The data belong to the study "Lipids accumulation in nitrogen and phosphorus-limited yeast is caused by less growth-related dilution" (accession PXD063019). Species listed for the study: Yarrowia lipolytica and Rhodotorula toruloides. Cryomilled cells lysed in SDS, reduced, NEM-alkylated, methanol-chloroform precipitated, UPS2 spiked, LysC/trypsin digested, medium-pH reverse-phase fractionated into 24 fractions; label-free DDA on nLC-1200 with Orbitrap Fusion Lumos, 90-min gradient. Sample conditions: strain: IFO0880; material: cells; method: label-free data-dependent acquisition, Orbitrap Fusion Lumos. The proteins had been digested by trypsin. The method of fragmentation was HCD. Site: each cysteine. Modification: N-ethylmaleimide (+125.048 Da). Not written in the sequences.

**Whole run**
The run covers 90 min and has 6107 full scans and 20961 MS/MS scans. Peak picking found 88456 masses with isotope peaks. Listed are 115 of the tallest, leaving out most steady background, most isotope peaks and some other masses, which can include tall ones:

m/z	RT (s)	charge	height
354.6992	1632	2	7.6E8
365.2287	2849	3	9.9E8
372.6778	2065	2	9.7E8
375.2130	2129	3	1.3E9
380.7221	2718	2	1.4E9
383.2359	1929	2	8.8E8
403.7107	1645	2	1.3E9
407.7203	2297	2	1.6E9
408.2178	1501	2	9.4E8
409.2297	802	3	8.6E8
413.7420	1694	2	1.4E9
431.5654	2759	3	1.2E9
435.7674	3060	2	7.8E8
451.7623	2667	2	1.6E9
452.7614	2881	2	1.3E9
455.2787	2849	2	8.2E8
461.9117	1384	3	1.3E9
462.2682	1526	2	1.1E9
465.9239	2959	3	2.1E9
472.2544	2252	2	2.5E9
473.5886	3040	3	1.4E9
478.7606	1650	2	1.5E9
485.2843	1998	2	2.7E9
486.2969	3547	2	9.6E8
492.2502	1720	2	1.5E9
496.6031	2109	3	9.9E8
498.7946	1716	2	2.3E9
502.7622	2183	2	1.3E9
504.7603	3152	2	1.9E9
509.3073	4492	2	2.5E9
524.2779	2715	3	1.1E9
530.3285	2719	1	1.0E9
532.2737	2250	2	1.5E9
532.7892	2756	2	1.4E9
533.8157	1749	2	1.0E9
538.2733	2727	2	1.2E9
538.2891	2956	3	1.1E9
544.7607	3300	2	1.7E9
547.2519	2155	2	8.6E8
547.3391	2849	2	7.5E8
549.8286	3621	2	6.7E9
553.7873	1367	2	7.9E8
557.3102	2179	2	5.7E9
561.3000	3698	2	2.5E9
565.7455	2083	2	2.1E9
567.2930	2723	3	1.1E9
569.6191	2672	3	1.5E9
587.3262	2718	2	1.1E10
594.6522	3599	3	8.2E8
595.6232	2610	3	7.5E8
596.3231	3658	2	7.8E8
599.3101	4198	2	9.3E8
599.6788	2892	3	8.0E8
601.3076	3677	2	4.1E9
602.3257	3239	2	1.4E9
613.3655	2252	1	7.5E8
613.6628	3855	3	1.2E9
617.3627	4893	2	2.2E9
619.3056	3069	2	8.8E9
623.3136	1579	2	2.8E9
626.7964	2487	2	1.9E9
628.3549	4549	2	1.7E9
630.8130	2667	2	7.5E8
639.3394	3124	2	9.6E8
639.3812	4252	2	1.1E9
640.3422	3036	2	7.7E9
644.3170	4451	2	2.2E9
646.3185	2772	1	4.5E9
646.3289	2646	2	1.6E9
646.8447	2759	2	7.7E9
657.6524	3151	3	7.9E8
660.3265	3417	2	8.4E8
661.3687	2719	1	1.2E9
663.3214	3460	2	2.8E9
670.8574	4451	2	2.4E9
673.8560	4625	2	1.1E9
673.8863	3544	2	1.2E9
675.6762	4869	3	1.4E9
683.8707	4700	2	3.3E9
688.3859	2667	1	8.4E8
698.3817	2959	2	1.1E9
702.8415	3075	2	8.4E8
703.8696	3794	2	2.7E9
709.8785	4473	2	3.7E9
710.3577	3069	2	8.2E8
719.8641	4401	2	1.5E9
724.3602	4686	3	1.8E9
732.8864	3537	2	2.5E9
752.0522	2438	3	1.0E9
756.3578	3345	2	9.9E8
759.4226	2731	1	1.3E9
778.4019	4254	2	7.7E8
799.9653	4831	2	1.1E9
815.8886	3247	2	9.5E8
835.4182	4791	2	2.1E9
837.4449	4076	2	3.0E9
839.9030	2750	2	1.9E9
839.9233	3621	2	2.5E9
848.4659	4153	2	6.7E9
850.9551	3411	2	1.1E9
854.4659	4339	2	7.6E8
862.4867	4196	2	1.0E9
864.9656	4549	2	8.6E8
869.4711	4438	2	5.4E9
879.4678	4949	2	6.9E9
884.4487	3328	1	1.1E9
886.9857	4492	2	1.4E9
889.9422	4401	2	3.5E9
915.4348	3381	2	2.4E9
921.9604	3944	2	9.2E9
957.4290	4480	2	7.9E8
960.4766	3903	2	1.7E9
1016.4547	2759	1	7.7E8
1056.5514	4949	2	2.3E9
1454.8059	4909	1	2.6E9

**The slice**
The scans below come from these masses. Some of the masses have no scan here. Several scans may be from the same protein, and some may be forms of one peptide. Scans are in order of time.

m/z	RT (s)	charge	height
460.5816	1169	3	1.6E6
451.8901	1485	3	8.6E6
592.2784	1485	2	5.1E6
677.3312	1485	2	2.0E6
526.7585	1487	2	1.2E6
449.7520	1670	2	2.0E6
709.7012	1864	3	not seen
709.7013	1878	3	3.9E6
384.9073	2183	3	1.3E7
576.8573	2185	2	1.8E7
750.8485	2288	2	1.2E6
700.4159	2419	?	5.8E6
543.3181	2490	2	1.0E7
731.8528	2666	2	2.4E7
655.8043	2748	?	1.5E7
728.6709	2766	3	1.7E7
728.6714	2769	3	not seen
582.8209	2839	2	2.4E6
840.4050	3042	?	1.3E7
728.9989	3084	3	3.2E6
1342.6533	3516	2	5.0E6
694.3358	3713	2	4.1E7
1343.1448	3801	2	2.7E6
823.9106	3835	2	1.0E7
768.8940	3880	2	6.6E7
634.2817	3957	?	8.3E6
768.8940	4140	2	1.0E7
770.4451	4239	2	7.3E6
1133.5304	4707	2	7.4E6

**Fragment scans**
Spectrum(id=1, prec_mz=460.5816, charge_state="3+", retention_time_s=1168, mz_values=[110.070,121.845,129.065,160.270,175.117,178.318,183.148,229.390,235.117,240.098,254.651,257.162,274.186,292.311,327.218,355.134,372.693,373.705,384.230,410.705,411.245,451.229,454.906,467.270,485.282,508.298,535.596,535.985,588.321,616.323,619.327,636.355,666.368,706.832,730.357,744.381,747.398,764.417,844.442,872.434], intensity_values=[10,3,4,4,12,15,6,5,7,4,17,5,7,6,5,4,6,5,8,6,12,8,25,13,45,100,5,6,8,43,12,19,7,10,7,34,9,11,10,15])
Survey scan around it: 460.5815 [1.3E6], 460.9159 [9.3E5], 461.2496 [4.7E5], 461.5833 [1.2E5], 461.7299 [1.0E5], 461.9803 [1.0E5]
Possible identities:
1. RAVGTMQQPHVR (prob. 99%)
From: Serine/threonine-protein phosphatase 2A 56 kDa regulatory subunit (Rt10032_c08g3469, A0A511KGI6)
Marked peaks:
175.117	y1
274.186	y2
411.245	y3
508.298	y4
254.651	y4++
636.355	y5
764.417	y6
327.218	b3
384.230	b4
485.282	b5
616.323	b6
744.381	b7
372.693	b7++
872.434	b8
257.162	y2-NH3
619.327	y5-NH3
747.398	y6-NH3
467.270	b5-H2O
844.442	a8
454.906	precursor-NH3+++
235.117	internal-PH
110.070	imm. H

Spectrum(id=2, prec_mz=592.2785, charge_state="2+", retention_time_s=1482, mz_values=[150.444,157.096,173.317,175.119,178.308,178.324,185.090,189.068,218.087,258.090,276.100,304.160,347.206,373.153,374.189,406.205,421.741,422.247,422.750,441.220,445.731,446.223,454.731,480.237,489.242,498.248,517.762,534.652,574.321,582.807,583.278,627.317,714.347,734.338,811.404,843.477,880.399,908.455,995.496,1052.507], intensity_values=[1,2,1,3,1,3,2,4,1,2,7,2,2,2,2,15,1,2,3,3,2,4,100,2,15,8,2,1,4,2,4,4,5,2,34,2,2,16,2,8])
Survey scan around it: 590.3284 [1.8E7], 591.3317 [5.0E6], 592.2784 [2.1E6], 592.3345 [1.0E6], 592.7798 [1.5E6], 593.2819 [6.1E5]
Possible identities:
1. MGSPPSSVHER (prob. 99%)
From: Uncharacterized protein (FGENESH: predicted gene_8.75, A0A0K3CF81)
Marked peaks:
175.119	y1
304.160	y2
441.220	y3
627.317	y5
714.347	y6
811.404	y7
406.205	y7++
908.455	y8
454.731	y8++
995.496	y9
498.248	y9++
1052.507	y10
189.068	b2
276.100	b3
373.153	b4
880.399	b9
445.731	y8-H2O++
446.223	y8-NH3++
489.242	y9-H2O++
258.090	b3-H2O
583.278	precursor-H2O++
157.096	internal-SP-CO
185.090	internal-SP

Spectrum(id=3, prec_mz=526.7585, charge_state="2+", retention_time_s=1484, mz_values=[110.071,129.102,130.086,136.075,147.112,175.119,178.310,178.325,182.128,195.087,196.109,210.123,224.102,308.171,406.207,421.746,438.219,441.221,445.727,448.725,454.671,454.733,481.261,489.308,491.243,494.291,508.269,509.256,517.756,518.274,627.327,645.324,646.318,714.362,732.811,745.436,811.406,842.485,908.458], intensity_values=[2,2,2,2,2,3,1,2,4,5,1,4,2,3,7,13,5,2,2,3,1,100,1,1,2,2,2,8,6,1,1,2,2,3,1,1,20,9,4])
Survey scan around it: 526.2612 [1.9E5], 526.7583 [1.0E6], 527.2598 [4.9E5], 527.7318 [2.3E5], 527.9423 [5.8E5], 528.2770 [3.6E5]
Compared with scan 2, this peptide measures about 131.04 Da lighter. The two peak together, so the shorter may have broken off the longer in the ion source. Shared peaks include scan 2's y1, y3, y5, y7, y7++, y8 and y8++.
Possible identities:
1. GSPPSSVHER (prob. 99%)
From: Uncharacterized protein (FGENESH: predicted gene_8.75, A0A0K3CF81)
Marked peaks:
175.119	y1
441.221	y3
627.327	y5
811.406	y7
406.207	y7++
908.458	y8
454.733	y8++
445.727	y8-H2O++
224.102	b3-H2O
517.756	precursor-H2O++
110.071	imm. H

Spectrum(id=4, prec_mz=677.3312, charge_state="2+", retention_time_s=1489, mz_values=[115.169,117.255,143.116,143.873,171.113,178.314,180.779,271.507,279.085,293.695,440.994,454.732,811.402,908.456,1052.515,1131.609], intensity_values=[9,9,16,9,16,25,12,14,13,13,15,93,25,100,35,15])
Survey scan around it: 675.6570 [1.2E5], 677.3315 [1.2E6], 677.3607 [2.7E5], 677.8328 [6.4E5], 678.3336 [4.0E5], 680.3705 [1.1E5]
Compared with scan 2, the neutral mass is about 170.11 Da heavier. The two peak together, so the shorter may have broken off the longer in the ion source. Shared peaks include scan 2's y7, y8, y8++ and y10.
Possible identities:
1. AVMGSPPSSVHER (prob. 90%)
From: Uncharacterized protein (FGENESH: predicted gene_8.75, A0A0K3CF81)
Marked peaks:
811.402	y7
908.456	y8
454.732	y8++
1052.515	y10
171.113	b2
143.116	a2

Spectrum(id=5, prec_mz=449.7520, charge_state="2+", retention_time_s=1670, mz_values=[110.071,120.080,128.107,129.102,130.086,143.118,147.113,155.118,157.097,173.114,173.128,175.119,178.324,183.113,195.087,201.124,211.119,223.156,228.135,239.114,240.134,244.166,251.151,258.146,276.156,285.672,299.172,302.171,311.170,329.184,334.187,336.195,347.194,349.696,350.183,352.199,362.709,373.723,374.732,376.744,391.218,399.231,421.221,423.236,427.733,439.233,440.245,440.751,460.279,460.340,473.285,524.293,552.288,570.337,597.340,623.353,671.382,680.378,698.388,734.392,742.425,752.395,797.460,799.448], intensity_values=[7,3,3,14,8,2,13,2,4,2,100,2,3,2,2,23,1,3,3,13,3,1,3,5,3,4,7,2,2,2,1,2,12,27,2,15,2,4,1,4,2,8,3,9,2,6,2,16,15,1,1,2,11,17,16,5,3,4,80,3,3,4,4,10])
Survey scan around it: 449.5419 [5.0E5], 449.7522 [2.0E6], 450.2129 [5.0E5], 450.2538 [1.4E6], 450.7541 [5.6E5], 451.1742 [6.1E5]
Possible identities: unassigned
A peptide near this m/z would explain some peaks: VGATPQLGR, charge 2, m/z 449.76; its peaks: b2 157.097, y1 175.119, b3 228.135, b4 329.184, y4 473.285, y5 570.337, y6 671.382, y7 742.425

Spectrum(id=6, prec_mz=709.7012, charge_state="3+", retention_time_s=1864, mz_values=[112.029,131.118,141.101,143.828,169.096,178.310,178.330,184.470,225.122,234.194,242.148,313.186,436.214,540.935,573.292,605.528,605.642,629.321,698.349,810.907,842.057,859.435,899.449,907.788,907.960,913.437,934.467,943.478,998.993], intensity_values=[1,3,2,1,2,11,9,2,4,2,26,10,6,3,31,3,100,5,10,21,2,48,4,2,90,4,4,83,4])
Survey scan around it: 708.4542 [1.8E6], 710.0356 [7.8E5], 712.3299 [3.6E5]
Possible identities:
1. IQAPPPQPSAARPPPADSSSR (prob. 90%)
From: BY PROTMAP: gi|472587294|gb|EMS24793.1| Sec1 family protein [Rhodosporidium toruloides NP11] gi|647401221|emb|CDR47304.1| RHTO0S14e01970g1_1 [Rhodosporidium toruloides] (FGENESH: predicted gene_2.581, A0A0K3CEC5)
Marked peaks:
436.214	y4
913.437	y9
698.349	y14++
810.907	y16++
859.435	y17++
907.960	y18++
605.642	y18+++
943.478	y19++
629.321	y19+++
242.148	b2
313.186	b3
934.467	y19-H2O++
998.993	y20-NH3++
225.122	b2-NH3
141.101	internal-AP-CO
169.096	internal-AP

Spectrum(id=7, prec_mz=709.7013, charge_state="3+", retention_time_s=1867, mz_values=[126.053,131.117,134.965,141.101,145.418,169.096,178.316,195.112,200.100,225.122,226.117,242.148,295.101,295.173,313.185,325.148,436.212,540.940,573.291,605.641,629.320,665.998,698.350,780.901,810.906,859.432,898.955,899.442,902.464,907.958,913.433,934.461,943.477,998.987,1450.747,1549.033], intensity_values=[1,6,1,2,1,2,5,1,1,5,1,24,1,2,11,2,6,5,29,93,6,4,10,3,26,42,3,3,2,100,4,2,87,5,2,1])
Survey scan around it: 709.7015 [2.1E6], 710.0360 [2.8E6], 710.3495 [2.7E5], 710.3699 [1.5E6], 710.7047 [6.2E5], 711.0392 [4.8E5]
The same precursor as scan 6 and at about the same time. The peaks in common include that scan's y9, y14++, y16++, y17++, y18++, y18+++, y19++ and y19+++.
Possible identities:
1. IQAPPPQPSAARPPPADSSSR (prob. 90%)
From: BY PROTMAP: gi|472587294|gb|EMS24793.1| Sec1 family protein [Rhodosporidium toruloides NP11] gi|647401221|emb|CDR47304.1| RHTO0S14e01970g1_1 [Rhodosporidium toruloides] (FGENESH: predicted gene_2.581, A0A0K3CEC5)
Marked peaks:
436.212	y4
913.433	y9
698.350	y14++
810.906	y16++
859.432	y17++
907.958	y18++
605.641	y18+++
943.477	y19++
629.320	y19+++
242.148	b2
313.185	b3
898.955	y18-H2O++
899.442	y18-NH3++
998.987	y20-NH3++
225.122	b2-NH3
295.173	b3-H2O
141.101	internal-AP-CO
169.096	internal-AP
195.112	internal-PP
200.100	internal-QA
226.117	internal-PQ

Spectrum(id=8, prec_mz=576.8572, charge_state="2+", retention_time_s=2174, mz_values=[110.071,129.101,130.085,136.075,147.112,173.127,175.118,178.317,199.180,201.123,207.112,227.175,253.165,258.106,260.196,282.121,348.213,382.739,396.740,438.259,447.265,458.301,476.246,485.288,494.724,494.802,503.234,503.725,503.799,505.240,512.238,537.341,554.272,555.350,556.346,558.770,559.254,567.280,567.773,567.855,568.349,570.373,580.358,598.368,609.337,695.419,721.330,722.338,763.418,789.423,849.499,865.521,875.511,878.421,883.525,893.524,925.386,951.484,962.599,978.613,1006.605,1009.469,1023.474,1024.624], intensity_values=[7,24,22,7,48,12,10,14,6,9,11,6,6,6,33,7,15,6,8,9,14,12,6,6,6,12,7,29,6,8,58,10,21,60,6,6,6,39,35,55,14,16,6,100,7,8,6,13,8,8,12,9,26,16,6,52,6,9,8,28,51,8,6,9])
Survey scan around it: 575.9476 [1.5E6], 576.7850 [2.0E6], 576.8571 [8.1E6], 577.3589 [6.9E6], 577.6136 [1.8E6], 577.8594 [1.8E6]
Possible identities:
1. LRQSLPPTLK (prob. 99%)
From: Ribosomal protein L38e (Rt10032_c12g4798, A0A511KK78)
Marked peaks:
147.112	y1
260.196	y2
458.301	y4
555.350	y5
883.525	y8
485.288	b4
598.368	b5
695.419	b6
348.213	b6++
396.740	b7++
893.524	b8
447.265	b8++
1006.605	b9
503.799	b9++
129.101	y1-H2O
130.085	y1-NH3
537.341	y5-H2O
865.521	y8-H2O
253.165	b2-NH3
580.358	b5-H2O
875.511	b8-H2O
438.259	b8-H2O++
494.802	b9-H2O++
570.373	a5
978.613	a9
567.855	precursor-H2O++
568.349	precursor-NH3++
173.127	internal-SL-CO
201.123	internal-SL

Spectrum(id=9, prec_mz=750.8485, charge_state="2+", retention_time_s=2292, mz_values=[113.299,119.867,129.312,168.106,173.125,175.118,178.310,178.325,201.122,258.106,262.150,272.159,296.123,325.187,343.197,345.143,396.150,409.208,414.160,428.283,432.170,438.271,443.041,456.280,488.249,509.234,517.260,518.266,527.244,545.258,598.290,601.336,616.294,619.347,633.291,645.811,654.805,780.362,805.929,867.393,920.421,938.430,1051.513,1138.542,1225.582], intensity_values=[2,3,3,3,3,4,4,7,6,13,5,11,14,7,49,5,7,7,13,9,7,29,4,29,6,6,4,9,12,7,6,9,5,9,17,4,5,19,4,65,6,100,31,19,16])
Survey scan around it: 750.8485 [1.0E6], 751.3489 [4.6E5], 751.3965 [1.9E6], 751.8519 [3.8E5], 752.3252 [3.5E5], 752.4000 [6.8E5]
Possible identities:
1. SSTSSIASFDQQSR (prob. 99%)
From: BY PROTMAP: gi|342320803|gb|EGU12742.1| Proteophosphoglycan ppg4 [Rhodotorula glutinis ATCC 204091] (FGENESH: predicted gene_17.33, A0A0K3CNY4)
Marked peaks:
175.118	y1
262.150	y2
518.266	y4
633.291	y5
780.362	y6
867.393	y7
938.430	y8
1051.513	y9
1138.542	y10
1225.582	y11
920.421	y8-H2O
517.260	y9-H2O++
654.805	y12-H2O++
258.106	b3-H2O
345.143	b4-H2O
432.170	b5-H2O
545.258	b6-H2O
616.294	b7-H2O
201.122	internal-SI
272.159	internal-SIA

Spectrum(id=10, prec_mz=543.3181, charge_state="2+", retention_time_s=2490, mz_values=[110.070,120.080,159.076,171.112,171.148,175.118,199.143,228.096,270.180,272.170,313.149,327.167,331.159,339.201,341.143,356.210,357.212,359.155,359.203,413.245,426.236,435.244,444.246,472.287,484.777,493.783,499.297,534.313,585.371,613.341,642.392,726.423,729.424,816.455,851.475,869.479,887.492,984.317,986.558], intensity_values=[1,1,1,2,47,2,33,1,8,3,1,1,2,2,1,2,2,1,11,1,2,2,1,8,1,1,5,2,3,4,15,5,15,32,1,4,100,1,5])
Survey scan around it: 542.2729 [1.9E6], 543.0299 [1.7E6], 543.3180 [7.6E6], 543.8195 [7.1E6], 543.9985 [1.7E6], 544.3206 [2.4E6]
Possible identities:
1. VVASSGLISPR (prob. 99%)
From: Methylated-DNA-[protein]-cysteine S-methyltransferase DNA binding domain-containing protein (FGENESH: predicted gene_12.177, A0A0K3CSJ0)
Marked peaks:
175.118	y1
272.170	y2
359.203	y3
472.287	y4
585.371	y5
642.392	y6
729.424	y7
816.455	y8
887.492	y9
986.558	y10
493.783	y10++
199.143	b2
270.180	b3
357.212	b4
444.246	b5
356.210	y7-H2O++
869.479	y9-H2O
435.244	y9-H2O++
484.777	y10-H2O++
339.201	b4-H2O
426.236	b5-H2O
171.148	a2
534.313	precursor-H2O++
159.076	internal-AS
171.112	internal-VA

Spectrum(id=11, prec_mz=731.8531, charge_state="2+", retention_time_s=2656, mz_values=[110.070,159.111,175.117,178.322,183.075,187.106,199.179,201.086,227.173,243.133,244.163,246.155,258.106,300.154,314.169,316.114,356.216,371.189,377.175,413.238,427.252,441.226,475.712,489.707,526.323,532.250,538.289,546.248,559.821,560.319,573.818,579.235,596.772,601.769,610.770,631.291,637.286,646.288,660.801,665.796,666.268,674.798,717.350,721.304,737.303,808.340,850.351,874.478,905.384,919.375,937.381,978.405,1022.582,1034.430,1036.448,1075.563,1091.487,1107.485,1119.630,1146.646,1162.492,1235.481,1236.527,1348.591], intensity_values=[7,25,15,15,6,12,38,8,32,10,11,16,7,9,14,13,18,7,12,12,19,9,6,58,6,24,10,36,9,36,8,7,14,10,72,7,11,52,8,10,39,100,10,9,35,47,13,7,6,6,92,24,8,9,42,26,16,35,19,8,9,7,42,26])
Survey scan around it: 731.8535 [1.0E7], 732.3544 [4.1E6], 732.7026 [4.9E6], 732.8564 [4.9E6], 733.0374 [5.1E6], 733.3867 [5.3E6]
Possible identities:
1. ILEAVEAASSDSDR (prob. 99%)
From: BY PROTMAP: gi|472581548|gb|EMS19282.1| C-5 sterol desaturase [Rhodosporidium toruloides NP11] gi|647396999|emb|CDR39766.1| RHTO0S04e08988g1_1 [Rhodosporidium toruloides] (FGENESH: predicted gene_1.362, A0A0K3CBI5)
Marked peaks:
175.117	y1
377.175	y3
579.235	y5
666.268	y6
737.303	y7
808.340	y8
937.381	y9
1036.448	y10
1107.485	y11
1236.527	y12
227.173	b2
356.216	b3
427.252	b4
526.323	b5
919.375	y9-H2O
199.179	a2
300.154	internal-EAV
314.169	internal-LEA
371.189	internal-AVEA
413.238	internal-LEAV

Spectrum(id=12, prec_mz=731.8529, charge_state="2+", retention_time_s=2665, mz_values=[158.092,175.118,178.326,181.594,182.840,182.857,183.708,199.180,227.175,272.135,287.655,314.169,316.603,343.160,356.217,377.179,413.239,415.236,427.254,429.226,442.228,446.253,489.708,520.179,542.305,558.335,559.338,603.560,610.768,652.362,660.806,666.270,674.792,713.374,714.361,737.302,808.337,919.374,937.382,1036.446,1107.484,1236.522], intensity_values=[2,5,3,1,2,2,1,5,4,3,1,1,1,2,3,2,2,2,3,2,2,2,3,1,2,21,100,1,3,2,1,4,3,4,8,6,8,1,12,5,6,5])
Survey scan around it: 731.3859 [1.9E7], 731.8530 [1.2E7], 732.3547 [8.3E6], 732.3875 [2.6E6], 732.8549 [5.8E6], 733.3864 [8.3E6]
Same precursor as scan 11 and at about the same time. Shared peaks include scan 11's y3, y6, y7, y8, y9, y10, y11 and y12.
Possible identities:
1. ILEAVEAASSDSDR (prob. 99%)
From: BY PROTMAP: gi|472581548|gb|EMS19282.1| C-5 sterol desaturase [Rhodosporidium toruloides NP11] gi|647396999|emb|CDR39766.1| RHTO0S04e08988g1_1 [Rhodosporidium toruloides] (FGENESH: predicted gene_1.362, A0A0K3CBI5)
Marked peaks:
175.118	y1
377.179	y3
666.270	y6
737.302	y7
808.337	y8
937.382	y9
1036.446	y10
1107.484	y11
1236.522	y12
227.175	b2
356.217	b3
427.254	b4
158.092	y1-NH3
272.135	y2-H2O
919.374	y9-H2O
199.180	a2
314.169	internal-LEA
413.239	internal-LEAV

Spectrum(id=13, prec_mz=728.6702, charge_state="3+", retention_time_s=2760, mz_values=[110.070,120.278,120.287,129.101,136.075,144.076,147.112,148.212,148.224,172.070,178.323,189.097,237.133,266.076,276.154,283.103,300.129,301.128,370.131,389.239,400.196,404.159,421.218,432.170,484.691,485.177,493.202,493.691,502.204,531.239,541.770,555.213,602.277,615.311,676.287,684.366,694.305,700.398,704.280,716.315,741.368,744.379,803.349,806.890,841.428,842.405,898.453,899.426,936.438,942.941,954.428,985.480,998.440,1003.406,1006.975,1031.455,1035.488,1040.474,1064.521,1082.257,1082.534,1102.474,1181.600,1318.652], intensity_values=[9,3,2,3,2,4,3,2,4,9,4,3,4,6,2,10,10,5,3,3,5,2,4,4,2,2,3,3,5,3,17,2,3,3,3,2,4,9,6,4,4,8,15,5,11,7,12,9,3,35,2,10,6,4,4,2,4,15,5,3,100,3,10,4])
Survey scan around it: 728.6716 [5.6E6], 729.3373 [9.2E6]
Possible identities:
1. NGQSNAMYHVPSGPPEEIEK (prob. 99%)
From: tRNA (guanine(26)-N(2))-dimethyltransferase (FGENESH: predicted gene_15.164, A0A0K3CQN6)
Marked peaks:
147.112	y1
276.154	y2
389.239	y3
744.379	y6
841.428	y7
421.218	y7++
898.453	y8
985.480	y9
1082.534	y10
541.770	y10++
1181.600	y11
1318.652	y12
741.368	y13++
806.890	y14++
842.405	y15++
899.426	y16++
942.941	y17++
1006.975	y18++
1035.488	y19++
172.070	b2
300.129	b3
1003.406	b9
502.204	b9++
1102.474	b10
129.101	y1-H2O
1064.521	y10-H2O
283.103	b3-NH3
370.131	b4-NH3
555.213	b6-NH3
493.202	b9-H2O++
493.691	b9-NH3++
144.076	a2
237.133	internal-HV
301.128	internal-YH
400.196	internal-YHV
404.159	internal-SNAM
432.170	internal-MYH
531.239	internal-MYHV
110.070	imm. H
136.075	imm. Y

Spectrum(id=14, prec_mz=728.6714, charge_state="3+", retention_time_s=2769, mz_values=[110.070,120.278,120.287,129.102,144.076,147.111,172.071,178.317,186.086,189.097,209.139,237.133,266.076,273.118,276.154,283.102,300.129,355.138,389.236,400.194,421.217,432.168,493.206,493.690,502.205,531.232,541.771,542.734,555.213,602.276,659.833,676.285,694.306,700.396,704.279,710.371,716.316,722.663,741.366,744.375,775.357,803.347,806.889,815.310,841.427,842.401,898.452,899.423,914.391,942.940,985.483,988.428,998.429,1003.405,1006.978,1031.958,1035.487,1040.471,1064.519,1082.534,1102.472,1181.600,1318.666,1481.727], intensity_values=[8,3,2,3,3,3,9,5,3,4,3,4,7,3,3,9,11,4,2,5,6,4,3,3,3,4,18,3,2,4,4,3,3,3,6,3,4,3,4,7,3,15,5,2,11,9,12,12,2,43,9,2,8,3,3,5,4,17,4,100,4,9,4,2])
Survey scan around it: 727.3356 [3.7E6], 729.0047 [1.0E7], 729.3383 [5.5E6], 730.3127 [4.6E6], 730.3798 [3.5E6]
The same precursor as scan 13 and at about the same time. The peaks in common include scan 13's y12, y13++, y14++, y15++, y16++, y17++, y18++ and y19++.
Possible identities:
1. NGQSNAMYHVPSGPPEEIEK (prob. 99%)
From: tRNA (guanine(26)-N(2))-dimethyltransferase (FGENESH: predicted gene_15.164, A0A0K3CQN6)
Marked peaks:
147.111	y1
276.154	y2
389.236	y3
744.375	y6
841.427	y7
421.217	y7++
898.452	y8
985.483	y9
1082.534	y10
541.771	y10++
1181.600	y11
1318.666	y12
659.833	y12++
1481.727	y13
741.366	y13++
806.889	y14++
842.401	y15++
899.423	y16++
942.940	y17++
1006.978	y18++
1035.487	y19++
172.071	b2
300.129	b3
1003.405	b9
502.205	b9++
1102.472	b10
129.102	y1-H2O
1064.519	y10-H2O
283.102	b3-NH3
555.213	b6-NH3
493.206	b9-H2O++
493.690	b9-NH3++
542.734	b10-H2O++
144.076	a2
722.663	precursor-H2O+++
186.086	internal-GQ
209.139	internal-HV-CO
237.133	internal-HV
273.118	internal-GQS
400.194	internal-YHV
432.168	internal-MYH
110.070	imm. H

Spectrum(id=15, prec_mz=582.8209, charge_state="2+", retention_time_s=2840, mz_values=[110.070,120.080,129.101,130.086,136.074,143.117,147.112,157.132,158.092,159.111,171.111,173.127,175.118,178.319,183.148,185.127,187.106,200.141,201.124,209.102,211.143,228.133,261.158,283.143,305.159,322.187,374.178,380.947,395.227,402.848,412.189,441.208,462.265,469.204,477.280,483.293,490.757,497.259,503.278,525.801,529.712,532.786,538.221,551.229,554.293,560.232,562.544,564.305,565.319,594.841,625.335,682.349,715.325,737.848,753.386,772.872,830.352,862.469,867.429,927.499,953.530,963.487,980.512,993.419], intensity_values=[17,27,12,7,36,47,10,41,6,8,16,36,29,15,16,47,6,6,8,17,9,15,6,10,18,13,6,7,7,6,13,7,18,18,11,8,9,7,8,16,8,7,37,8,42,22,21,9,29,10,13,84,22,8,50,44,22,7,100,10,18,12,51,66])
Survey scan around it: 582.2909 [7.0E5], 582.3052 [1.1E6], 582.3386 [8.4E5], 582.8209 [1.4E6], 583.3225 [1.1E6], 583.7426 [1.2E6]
Possible identities:
1. ALLNAGYTVSR (prob. 99%)
From: tRNA (guanine(26)-N(2))-dimethyltransferase (FGENESH: predicted gene_15.164, A0A0K3CQN6)
Marked peaks:
175.118	y1
462.265	y4
625.335	y5
682.349	y6
753.386	y7
867.429	y8
980.512	y9
490.757	y9++
185.127	b2
483.293	b5
158.092	y1-NH3
963.487	y9-NH3
395.227	b4-NH3
157.132	a2
136.074	imm. Y

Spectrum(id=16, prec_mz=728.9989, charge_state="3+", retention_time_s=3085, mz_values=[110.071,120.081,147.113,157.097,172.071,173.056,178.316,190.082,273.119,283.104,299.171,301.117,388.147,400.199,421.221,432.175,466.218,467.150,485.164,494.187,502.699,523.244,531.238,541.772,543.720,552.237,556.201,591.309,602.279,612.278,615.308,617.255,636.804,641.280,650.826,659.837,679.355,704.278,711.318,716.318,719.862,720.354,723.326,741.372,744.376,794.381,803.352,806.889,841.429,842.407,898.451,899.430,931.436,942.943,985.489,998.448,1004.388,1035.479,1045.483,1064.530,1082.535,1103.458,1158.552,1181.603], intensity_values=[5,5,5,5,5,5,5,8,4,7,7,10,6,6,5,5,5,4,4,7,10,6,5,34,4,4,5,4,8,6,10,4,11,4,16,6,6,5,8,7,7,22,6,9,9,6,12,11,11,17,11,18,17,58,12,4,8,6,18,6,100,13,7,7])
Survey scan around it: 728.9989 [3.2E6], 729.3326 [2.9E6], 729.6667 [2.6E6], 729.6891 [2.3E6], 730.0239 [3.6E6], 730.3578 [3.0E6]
Relative to scan 14, this peptide measures about 0.98 Da heavier. Shared peaks include scan 14's y11, y12++, y13++, y14++, y15++, y16++, y17++ and y19++. Moved by the same mass, divided by the ion's charge: that scan's b2 to 173.056, b3 to 301.117, b9 to 1004.388, b9++ to 502.699, b10 to 1103.458.
Possible identities:
1. N(+0.98)GQSNAMYHVPSGPPEEIEK (prob. 95%)
From: tRNA (guanine(26)-N(2))-dimethyltransferase (FGENESH: predicted gene_15.164, A0A0K3CQN6)
Marked peaks:
147.113	y1
744.376	y6
841.429	y7
421.221	y7++
898.451	y8
985.489	y9
1082.535	y10
541.772	y10++
1181.603	y11
591.309	y11++
659.837	y12++
741.372	y13++
806.889	y14++
842.407	y15++
899.430	y16++
942.943	y17++
1035.479	y19++
173.056	b2
301.117	b3
388.147	b4
704.278	b7
1004.388	b9
502.699	b9++
1103.458	b10
552.237	b10++
1064.530	y10-H2O
650.826	y12-H2O++
998.448	y18-NH3++
283.104	b3-H2O
485.164	b5-NH3
556.201	b6-NH3
494.187	b9-NH3++
543.720	b10-NH3++
273.119	a3
723.326	precursor-NH3+++
400.199	internal-YHV
531.238	internal-MYHV
110.071	imm. H

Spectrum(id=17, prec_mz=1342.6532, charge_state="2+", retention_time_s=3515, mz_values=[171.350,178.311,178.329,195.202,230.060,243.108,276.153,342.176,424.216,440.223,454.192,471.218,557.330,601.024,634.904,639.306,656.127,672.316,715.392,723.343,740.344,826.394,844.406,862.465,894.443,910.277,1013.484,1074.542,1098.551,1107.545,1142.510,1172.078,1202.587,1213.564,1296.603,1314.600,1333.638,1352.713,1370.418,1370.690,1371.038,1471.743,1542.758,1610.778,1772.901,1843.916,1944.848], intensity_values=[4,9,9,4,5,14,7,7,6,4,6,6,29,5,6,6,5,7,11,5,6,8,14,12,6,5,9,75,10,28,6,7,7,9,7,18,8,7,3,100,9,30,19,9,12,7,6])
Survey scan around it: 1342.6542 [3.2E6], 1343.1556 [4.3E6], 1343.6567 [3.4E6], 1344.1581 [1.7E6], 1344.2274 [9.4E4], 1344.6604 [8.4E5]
Possible identities:
1. NGAVEPATTATEATPAQPDFGTPAIEK (prob. 99%)
From: Uncharacterized protein (FGENESH: predicted gene_8.75, A0A0K3CF81)
Marked peaks:
276.153	y2
557.330	y5
715.392	y7
862.465	y8
1074.542	y10
1202.587	y11
1370.690	y13
1471.743	y14
1542.758	y15
1772.901	y17
1843.916	y18
1107.545	y22++
1172.078	y23++
243.108	b3
342.176	b4
471.218	b5
639.306	b7
740.344	b8
1013.484	b11
1142.510	b12
1213.564	b13
1314.600	b14
1610.778	b17
1098.551	y22-H2O++
454.192	b5-NH3
723.343	b8-NH3
894.443	b10-H2O
1296.603	b14-H2O
1333.638	precursor-H2O++

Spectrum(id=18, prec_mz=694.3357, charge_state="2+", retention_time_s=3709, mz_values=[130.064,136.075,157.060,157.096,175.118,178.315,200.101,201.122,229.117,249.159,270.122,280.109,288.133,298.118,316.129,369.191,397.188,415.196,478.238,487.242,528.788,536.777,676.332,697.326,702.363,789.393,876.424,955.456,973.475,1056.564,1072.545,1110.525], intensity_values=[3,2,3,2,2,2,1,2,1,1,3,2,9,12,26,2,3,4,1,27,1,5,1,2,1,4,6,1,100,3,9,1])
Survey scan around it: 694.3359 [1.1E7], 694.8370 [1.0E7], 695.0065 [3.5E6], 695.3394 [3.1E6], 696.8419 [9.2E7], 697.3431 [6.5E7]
Possible identities:
1. EWVPSSCTVVR (prob. 99%)
From: Pyrroline-5-carboxylate reductase (AAT19DRAFT_13432, A0A2T0AEI1)
Marked peaks:
175.118	y1
702.363	y5
789.393	y6
876.424	y7
973.475	y8
487.242	y8++
1072.545	y9
536.777	y9++
316.129	b2
415.196	b3
478.238	y8-H2O++
298.118	b2-H2O
397.188	b3-H2O
288.133	a2
201.122	internal-TV

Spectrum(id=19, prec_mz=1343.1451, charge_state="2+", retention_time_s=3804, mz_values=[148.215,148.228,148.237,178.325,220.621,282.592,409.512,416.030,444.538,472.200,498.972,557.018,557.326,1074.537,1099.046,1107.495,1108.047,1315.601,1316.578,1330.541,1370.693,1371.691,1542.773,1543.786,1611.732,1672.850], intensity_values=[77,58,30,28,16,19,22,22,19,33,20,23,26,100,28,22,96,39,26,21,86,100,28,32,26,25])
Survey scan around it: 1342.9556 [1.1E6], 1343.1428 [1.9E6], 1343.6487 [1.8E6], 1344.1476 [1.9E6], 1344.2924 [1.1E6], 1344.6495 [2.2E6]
Relative to scan 17, this peptide measures about 0.98 Da heavier. Shared peaks include that scan's y5, y10, y13 and y15. Shifted by that mass: that scan's b5 to 472.200, b14 to 1315.601, b17 to 1611.732.
Possible identities:
1. N(+0.98)GAVEPATTATEATPAQPDFGTPAIEK (prob. 55%)
From: Uncharacterized protein (FGENESH: predicted gene_8.75, A0A0K3CF81), if the peptide is right
Marked peaks:
557.326	y5
1074.537	y10
1370.693	y13
1542.773	y15
472.200	b5
1315.601	b14
1611.732	b17
1099.046	y22-NH3++
1371.691	y13 isotope
1543.786	y15 isotope

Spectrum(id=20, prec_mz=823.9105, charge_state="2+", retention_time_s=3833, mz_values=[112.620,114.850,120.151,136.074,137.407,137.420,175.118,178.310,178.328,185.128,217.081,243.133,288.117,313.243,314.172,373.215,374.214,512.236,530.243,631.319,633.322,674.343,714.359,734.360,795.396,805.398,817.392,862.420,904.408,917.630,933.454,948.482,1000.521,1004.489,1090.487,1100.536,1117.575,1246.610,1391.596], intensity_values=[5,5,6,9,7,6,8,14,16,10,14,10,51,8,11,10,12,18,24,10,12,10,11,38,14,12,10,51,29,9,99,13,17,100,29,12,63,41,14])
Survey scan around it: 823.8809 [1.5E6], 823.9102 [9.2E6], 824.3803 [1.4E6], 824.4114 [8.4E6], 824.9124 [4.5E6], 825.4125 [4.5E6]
Possible identities:
1. SEALELAAQTMQGAAR (prob. 99%)
From: Pyrroline-5-carboxylate reductase (AAT19DRAFT_13432, A0A2T0AEI1)
Marked peaks:
175.118	y1
374.214	y4
734.360	y7
862.420	y8
933.454	y9
1004.489	y10
1117.575	y11
1246.610	y12
217.081	b2
288.117	b3
530.243	b5
714.359	b7
1100.536	y11-NH3
512.236	b5-H2O
185.128	internal-AL
243.133	internal-LE
314.172	internal-EAL

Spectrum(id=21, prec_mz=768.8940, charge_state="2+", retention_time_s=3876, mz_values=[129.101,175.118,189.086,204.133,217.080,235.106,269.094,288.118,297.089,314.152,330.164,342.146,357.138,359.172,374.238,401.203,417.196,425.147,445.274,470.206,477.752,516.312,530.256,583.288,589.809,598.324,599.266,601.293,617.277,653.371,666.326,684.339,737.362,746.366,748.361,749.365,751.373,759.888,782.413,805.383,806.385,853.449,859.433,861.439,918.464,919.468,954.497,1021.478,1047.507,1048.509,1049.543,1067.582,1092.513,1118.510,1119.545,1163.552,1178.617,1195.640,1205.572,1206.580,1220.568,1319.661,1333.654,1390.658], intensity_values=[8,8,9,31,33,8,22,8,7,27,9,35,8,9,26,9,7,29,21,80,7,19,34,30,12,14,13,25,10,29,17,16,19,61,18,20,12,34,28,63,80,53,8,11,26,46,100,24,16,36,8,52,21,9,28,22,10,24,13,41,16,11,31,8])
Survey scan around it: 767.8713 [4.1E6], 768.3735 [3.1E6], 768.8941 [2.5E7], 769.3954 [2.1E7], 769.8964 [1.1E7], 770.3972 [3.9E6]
Possible identities:
1. CIQLTAEHAAGLGK (prob. 99%)
From: Pyrroline-5-carboxylate reductase (AAT19DRAFT_13432, A0A2T0AEI1)
Marked peaks:
204.133	y2
374.238	y4
445.274	y5
516.312	y6
653.371	y7
782.413	y8
853.449	y9
954.497	y10
477.752	y10++
1067.582	y11
1195.640	y12
598.324	y12++
342.146	b2
470.206	b3
583.288	b4
684.339	b5
1021.478	b8
1092.513	b9
1163.552	b10
1220.568	b11
1333.654	b12
129.101	y1-H2O
1178.617	y12-NH3
589.809	y12-NH3++
666.326	b5-H2O
737.362	b6-H2O
314.152	a2
759.888	precursor-H2O++
Likely also present: SELSAELGFAPEER, charge 2, m/z 767.87; its peaks: y1 175.118, b2 217.080, b3 330.164, b4 417.196, y4 530.256, y5 601.293, b6 617.277, y6 748.361, y7 805.383, y8 918.464, y9 1047.507, y11 1205.572

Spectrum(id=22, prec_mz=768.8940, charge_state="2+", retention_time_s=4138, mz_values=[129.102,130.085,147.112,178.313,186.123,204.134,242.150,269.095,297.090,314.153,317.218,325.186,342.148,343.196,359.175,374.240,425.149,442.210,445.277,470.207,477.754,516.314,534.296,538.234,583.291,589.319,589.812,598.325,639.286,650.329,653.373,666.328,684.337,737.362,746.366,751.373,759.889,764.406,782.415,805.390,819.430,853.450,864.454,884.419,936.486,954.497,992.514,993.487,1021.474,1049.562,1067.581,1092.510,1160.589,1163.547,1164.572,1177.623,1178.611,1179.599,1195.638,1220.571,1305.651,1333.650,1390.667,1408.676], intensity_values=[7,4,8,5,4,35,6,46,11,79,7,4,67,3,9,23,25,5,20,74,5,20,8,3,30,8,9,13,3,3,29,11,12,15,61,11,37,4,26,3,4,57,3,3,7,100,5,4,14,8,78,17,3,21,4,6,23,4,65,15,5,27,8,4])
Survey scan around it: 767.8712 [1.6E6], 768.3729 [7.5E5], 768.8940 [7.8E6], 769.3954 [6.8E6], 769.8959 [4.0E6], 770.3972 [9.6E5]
Same precursor as scan 21, but 4 min later. Recurring here: scan 21's y7, y8, y9, y10, y10++, y11, y12 and y12++.
Possible identities:
1. CIQLTAEHAAGLGK (prob. 99%)
From: Pyrroline-5-carboxylate reductase (AAT19DRAFT_13432, A0A2T0AEI1)
Marked peaks:
147.112	y1
204.134	y2
317.218	y3
374.240	y4
445.277	y5
516.314	y6
653.373	y7
782.415	y8
853.450	y9
954.497	y10
477.754	y10++
1067.581	y11
534.296	y11++
1195.638	y12
598.325	y12++
342.148	b2
470.207	b3
583.291	b4
684.337	b5
884.419	b7
1021.474	b8
1092.510	b9
1163.547	b10
1220.571	b11
1333.650	b12
1390.667	b13
129.102	y1-H2O
130.085	y1-NH3
186.123	y2-H2O
764.406	y8-H2O
936.486	y10-H2O
1049.562	y11-H2O
1177.623	y12-H2O
1178.611	y12-NH3
589.319	y12-H2O++
589.812	y12-NH3++
666.328	b5-H2O
737.362	b6-H2O
314.153	a2
442.210	a3
993.487	a8
759.889	precursor-H2O++
242.150	internal-IQ
325.186	internal-QLT-H2O
343.196	internal-QLT

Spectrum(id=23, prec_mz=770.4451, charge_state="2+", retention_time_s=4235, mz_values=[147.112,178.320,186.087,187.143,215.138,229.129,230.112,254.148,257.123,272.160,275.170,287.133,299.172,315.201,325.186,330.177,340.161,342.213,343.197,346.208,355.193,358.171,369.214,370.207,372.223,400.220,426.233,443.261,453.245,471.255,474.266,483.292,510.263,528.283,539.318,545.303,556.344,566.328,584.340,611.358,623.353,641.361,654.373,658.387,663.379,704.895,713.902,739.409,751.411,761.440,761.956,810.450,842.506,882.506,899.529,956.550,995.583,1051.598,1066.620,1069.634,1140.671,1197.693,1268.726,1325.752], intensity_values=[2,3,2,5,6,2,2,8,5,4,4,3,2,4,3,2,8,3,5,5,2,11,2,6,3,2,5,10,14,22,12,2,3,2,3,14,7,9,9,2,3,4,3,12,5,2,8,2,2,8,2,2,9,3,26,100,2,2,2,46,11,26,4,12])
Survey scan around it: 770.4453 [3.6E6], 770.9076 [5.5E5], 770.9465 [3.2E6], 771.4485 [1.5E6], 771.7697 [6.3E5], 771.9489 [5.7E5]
Possible identities:
1. ITGAGALGGALLAGAAGAK (prob. 99%)
From: Uncharacterized protein (FGENESH: predicted gene_8.75, A0A0K3CF81)
Marked peaks:
147.112	y1
275.170	y3
346.208	y4
474.266	y6
545.303	y7
658.387	y8
842.506	y10
899.529	y11
956.550	y12
1069.634	y13
1140.671	y14
1197.693	y15
1268.726	y16
1325.752	y17
663.379	y17++
713.902	y18++
215.138	b2
272.160	b3
343.197	b4
400.220	b5
471.255	b6
584.340	b7
641.361	b8
882.506	b11
995.583	b12
1066.620	b13
704.895	y18-H2O++
254.148	b3-H2O
325.186	b4-H2O
453.245	b6-H2O
566.328	b7-H2O
623.353	b8-H2O
751.411	b10-H2O
187.143	a2
315.201	a4
372.223	a5
443.261	a6
556.344	a7
761.440	precursor-H2O++
186.087	internal-GAG
230.112	internal-TGA
257.123	internal-GAGA
287.133	internal-TGAG
299.172	internal-GALG

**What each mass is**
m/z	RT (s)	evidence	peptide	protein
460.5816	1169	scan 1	RAVGTMQQPHVR	Serine/threonine-protein phosphatase 2A 56 kDa regulatory subunit (A0A511KGI6)
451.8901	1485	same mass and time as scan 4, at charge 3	AVMGSPPSSVHER	Uncharacterized protein (A0A0K3CF81)
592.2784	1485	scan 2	MGSPPSSVHER	Uncharacterized protein (A0A0K3CF81)
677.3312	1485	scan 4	AVMGSPPSSVHER	Uncharacterized protein (A0A0K3CF81)
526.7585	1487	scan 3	GSPPSSVHER	Uncharacterized protein (A0A0K3CF81)
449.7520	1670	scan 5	unknown	-
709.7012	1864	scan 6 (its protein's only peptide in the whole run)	IQAPPPQPSAARPPPADSSSR	BY PROTMAP: gi|472587294|gb|EMS24793.1| Sec1 family protein [Rhodosporidium toruloides NP11] gi|647401221|emb|CDR47304.1| RHTO0S14e01970g1_1 [Rhodosporidium toruloides] (A0A0K3CEC5) (rests on one peptide)
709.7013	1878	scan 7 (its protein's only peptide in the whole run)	IQAPPPQPSAARPPPADSSSR	BY PROTMAP: gi|472587294|gb|EMS24793.1| Sec1 family protein [Rhodosporidium toruloides NP11] gi|647401221|emb|CDR47304.1| RHTO0S14e01970g1_1 [Rhodosporidium toruloides] (A0A0K3CEC5) (rests on one peptide)
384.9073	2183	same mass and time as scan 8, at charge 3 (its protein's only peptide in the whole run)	LRQSLPPTLK	Ribosomal protein L38e (A0A511KK78) (rests on one peptide)
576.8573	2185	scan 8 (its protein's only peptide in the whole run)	LRQSLPPTLK	Ribosomal protein L38e (A0A511KK78) (rests on one peptide)
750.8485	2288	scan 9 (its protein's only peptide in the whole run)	SSTSSIASFDQQSR	BY PROTMAP: gi|342320803|gb|EGU12742.1| Proteophosphoglycan ppg4 [Rhodotorula glutinis ATCC 204091] (A0A0K3CNY4) (rests on one peptide)
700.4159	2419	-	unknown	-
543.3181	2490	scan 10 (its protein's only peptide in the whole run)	VVASSGLISPR	Methylated-DNA-[protein]-cysteine S-methyltransferase DNA binding domain-containing protein (A0A0K3CSJ0) (rests on one peptide)
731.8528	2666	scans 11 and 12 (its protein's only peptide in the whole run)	ILEAVEAASSDSDR	BY PROTMAP: gi|472581548|gb|EMS19282.1| C-5 sterol desaturase [Rhodosporidium toruloides NP11] gi|647396999|emb|CDR39766.1| RHTO0S04e08988g1_1 [Rhodosporidium toruloides] (A0A0K3CBI5) (rests on one peptide)
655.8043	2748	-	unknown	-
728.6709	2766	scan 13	NGQSNAMYHVPSGPPEEIEK	tRNA (guanine(26)-N(2))-dimethyltransferase (A0A0K3CQN6)
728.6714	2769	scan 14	NGQSNAMYHVPSGPPEEIEK	tRNA (guanine(26)-N(2))-dimethyltransferase (A0A0K3CQN6)
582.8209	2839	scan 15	ALLNAGYTVSR	tRNA (guanine(26)-N(2))-dimethyltransferase (A0A0K3CQN6)
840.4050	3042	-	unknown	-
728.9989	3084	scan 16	N(+0.98)GQSNAMYHVPSGPPEEIEK	tRNA (guanine(26)-N(2))-dimethyltransferase (A0A0K3CQN6)
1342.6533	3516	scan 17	NGAVEPATTATEATPAQPDFGTPAIEK	Uncharacterized protein (A0A0K3CF81)
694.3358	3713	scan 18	EWVPSSCTVVR	Pyrroline-5-carboxylate reductase (A0A2T0AEI1)
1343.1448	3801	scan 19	N(+0.98)GAVEPATTATEATPAQPDFGTPAIEK (uncertain)	Uncharacterized protein (A0A0K3CF81), if the peptide is right
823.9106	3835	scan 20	SEALELAAQTMQGAAR	Pyrroline-5-carboxylate reductase (A0A2T0AEI1)
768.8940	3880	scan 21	CIQLTAEHAAGLGK	Pyrroline-5-carboxylate reductase (A0A2T0AEI1)
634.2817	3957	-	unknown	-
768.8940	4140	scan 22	CIQLTAEHAAGLGK	Pyrroline-5-carboxylate reductase (A0A2T0AEI1)
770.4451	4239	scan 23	ITGAGALGGALLAGAAGAK	Uncharacterized protein (A0A0K3CF81)
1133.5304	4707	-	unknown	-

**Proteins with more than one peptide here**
- Scans 2, 3, 4, 17 and 23: 5 peptides of Uncharacterized protein (FGENESH: predicted gene_8.75, A0A0K3CF81). These scans cover residues 164-182, 201-227 and 837-849 of its 1235 residues. Scan 19 may belong here too.
- Scans 13, 14, 15 and 16: 2 peptides of tRNA (guanine(26)-N(2))-dimethyltransferase (FGENESH: predicted gene_15.164, A0A0K3CQN6). These scans cover residues 433-452 and 539-549 of its 644 residues.
- Scans 18, 20, 21 and 22: 3 peptides of Pyrroline-5-carboxylate reductase (AAT19DRAFT_13432, A0A2T0AEI1). These scans cover residues 169-179, 263-278 and 320-333 of its 334 residues.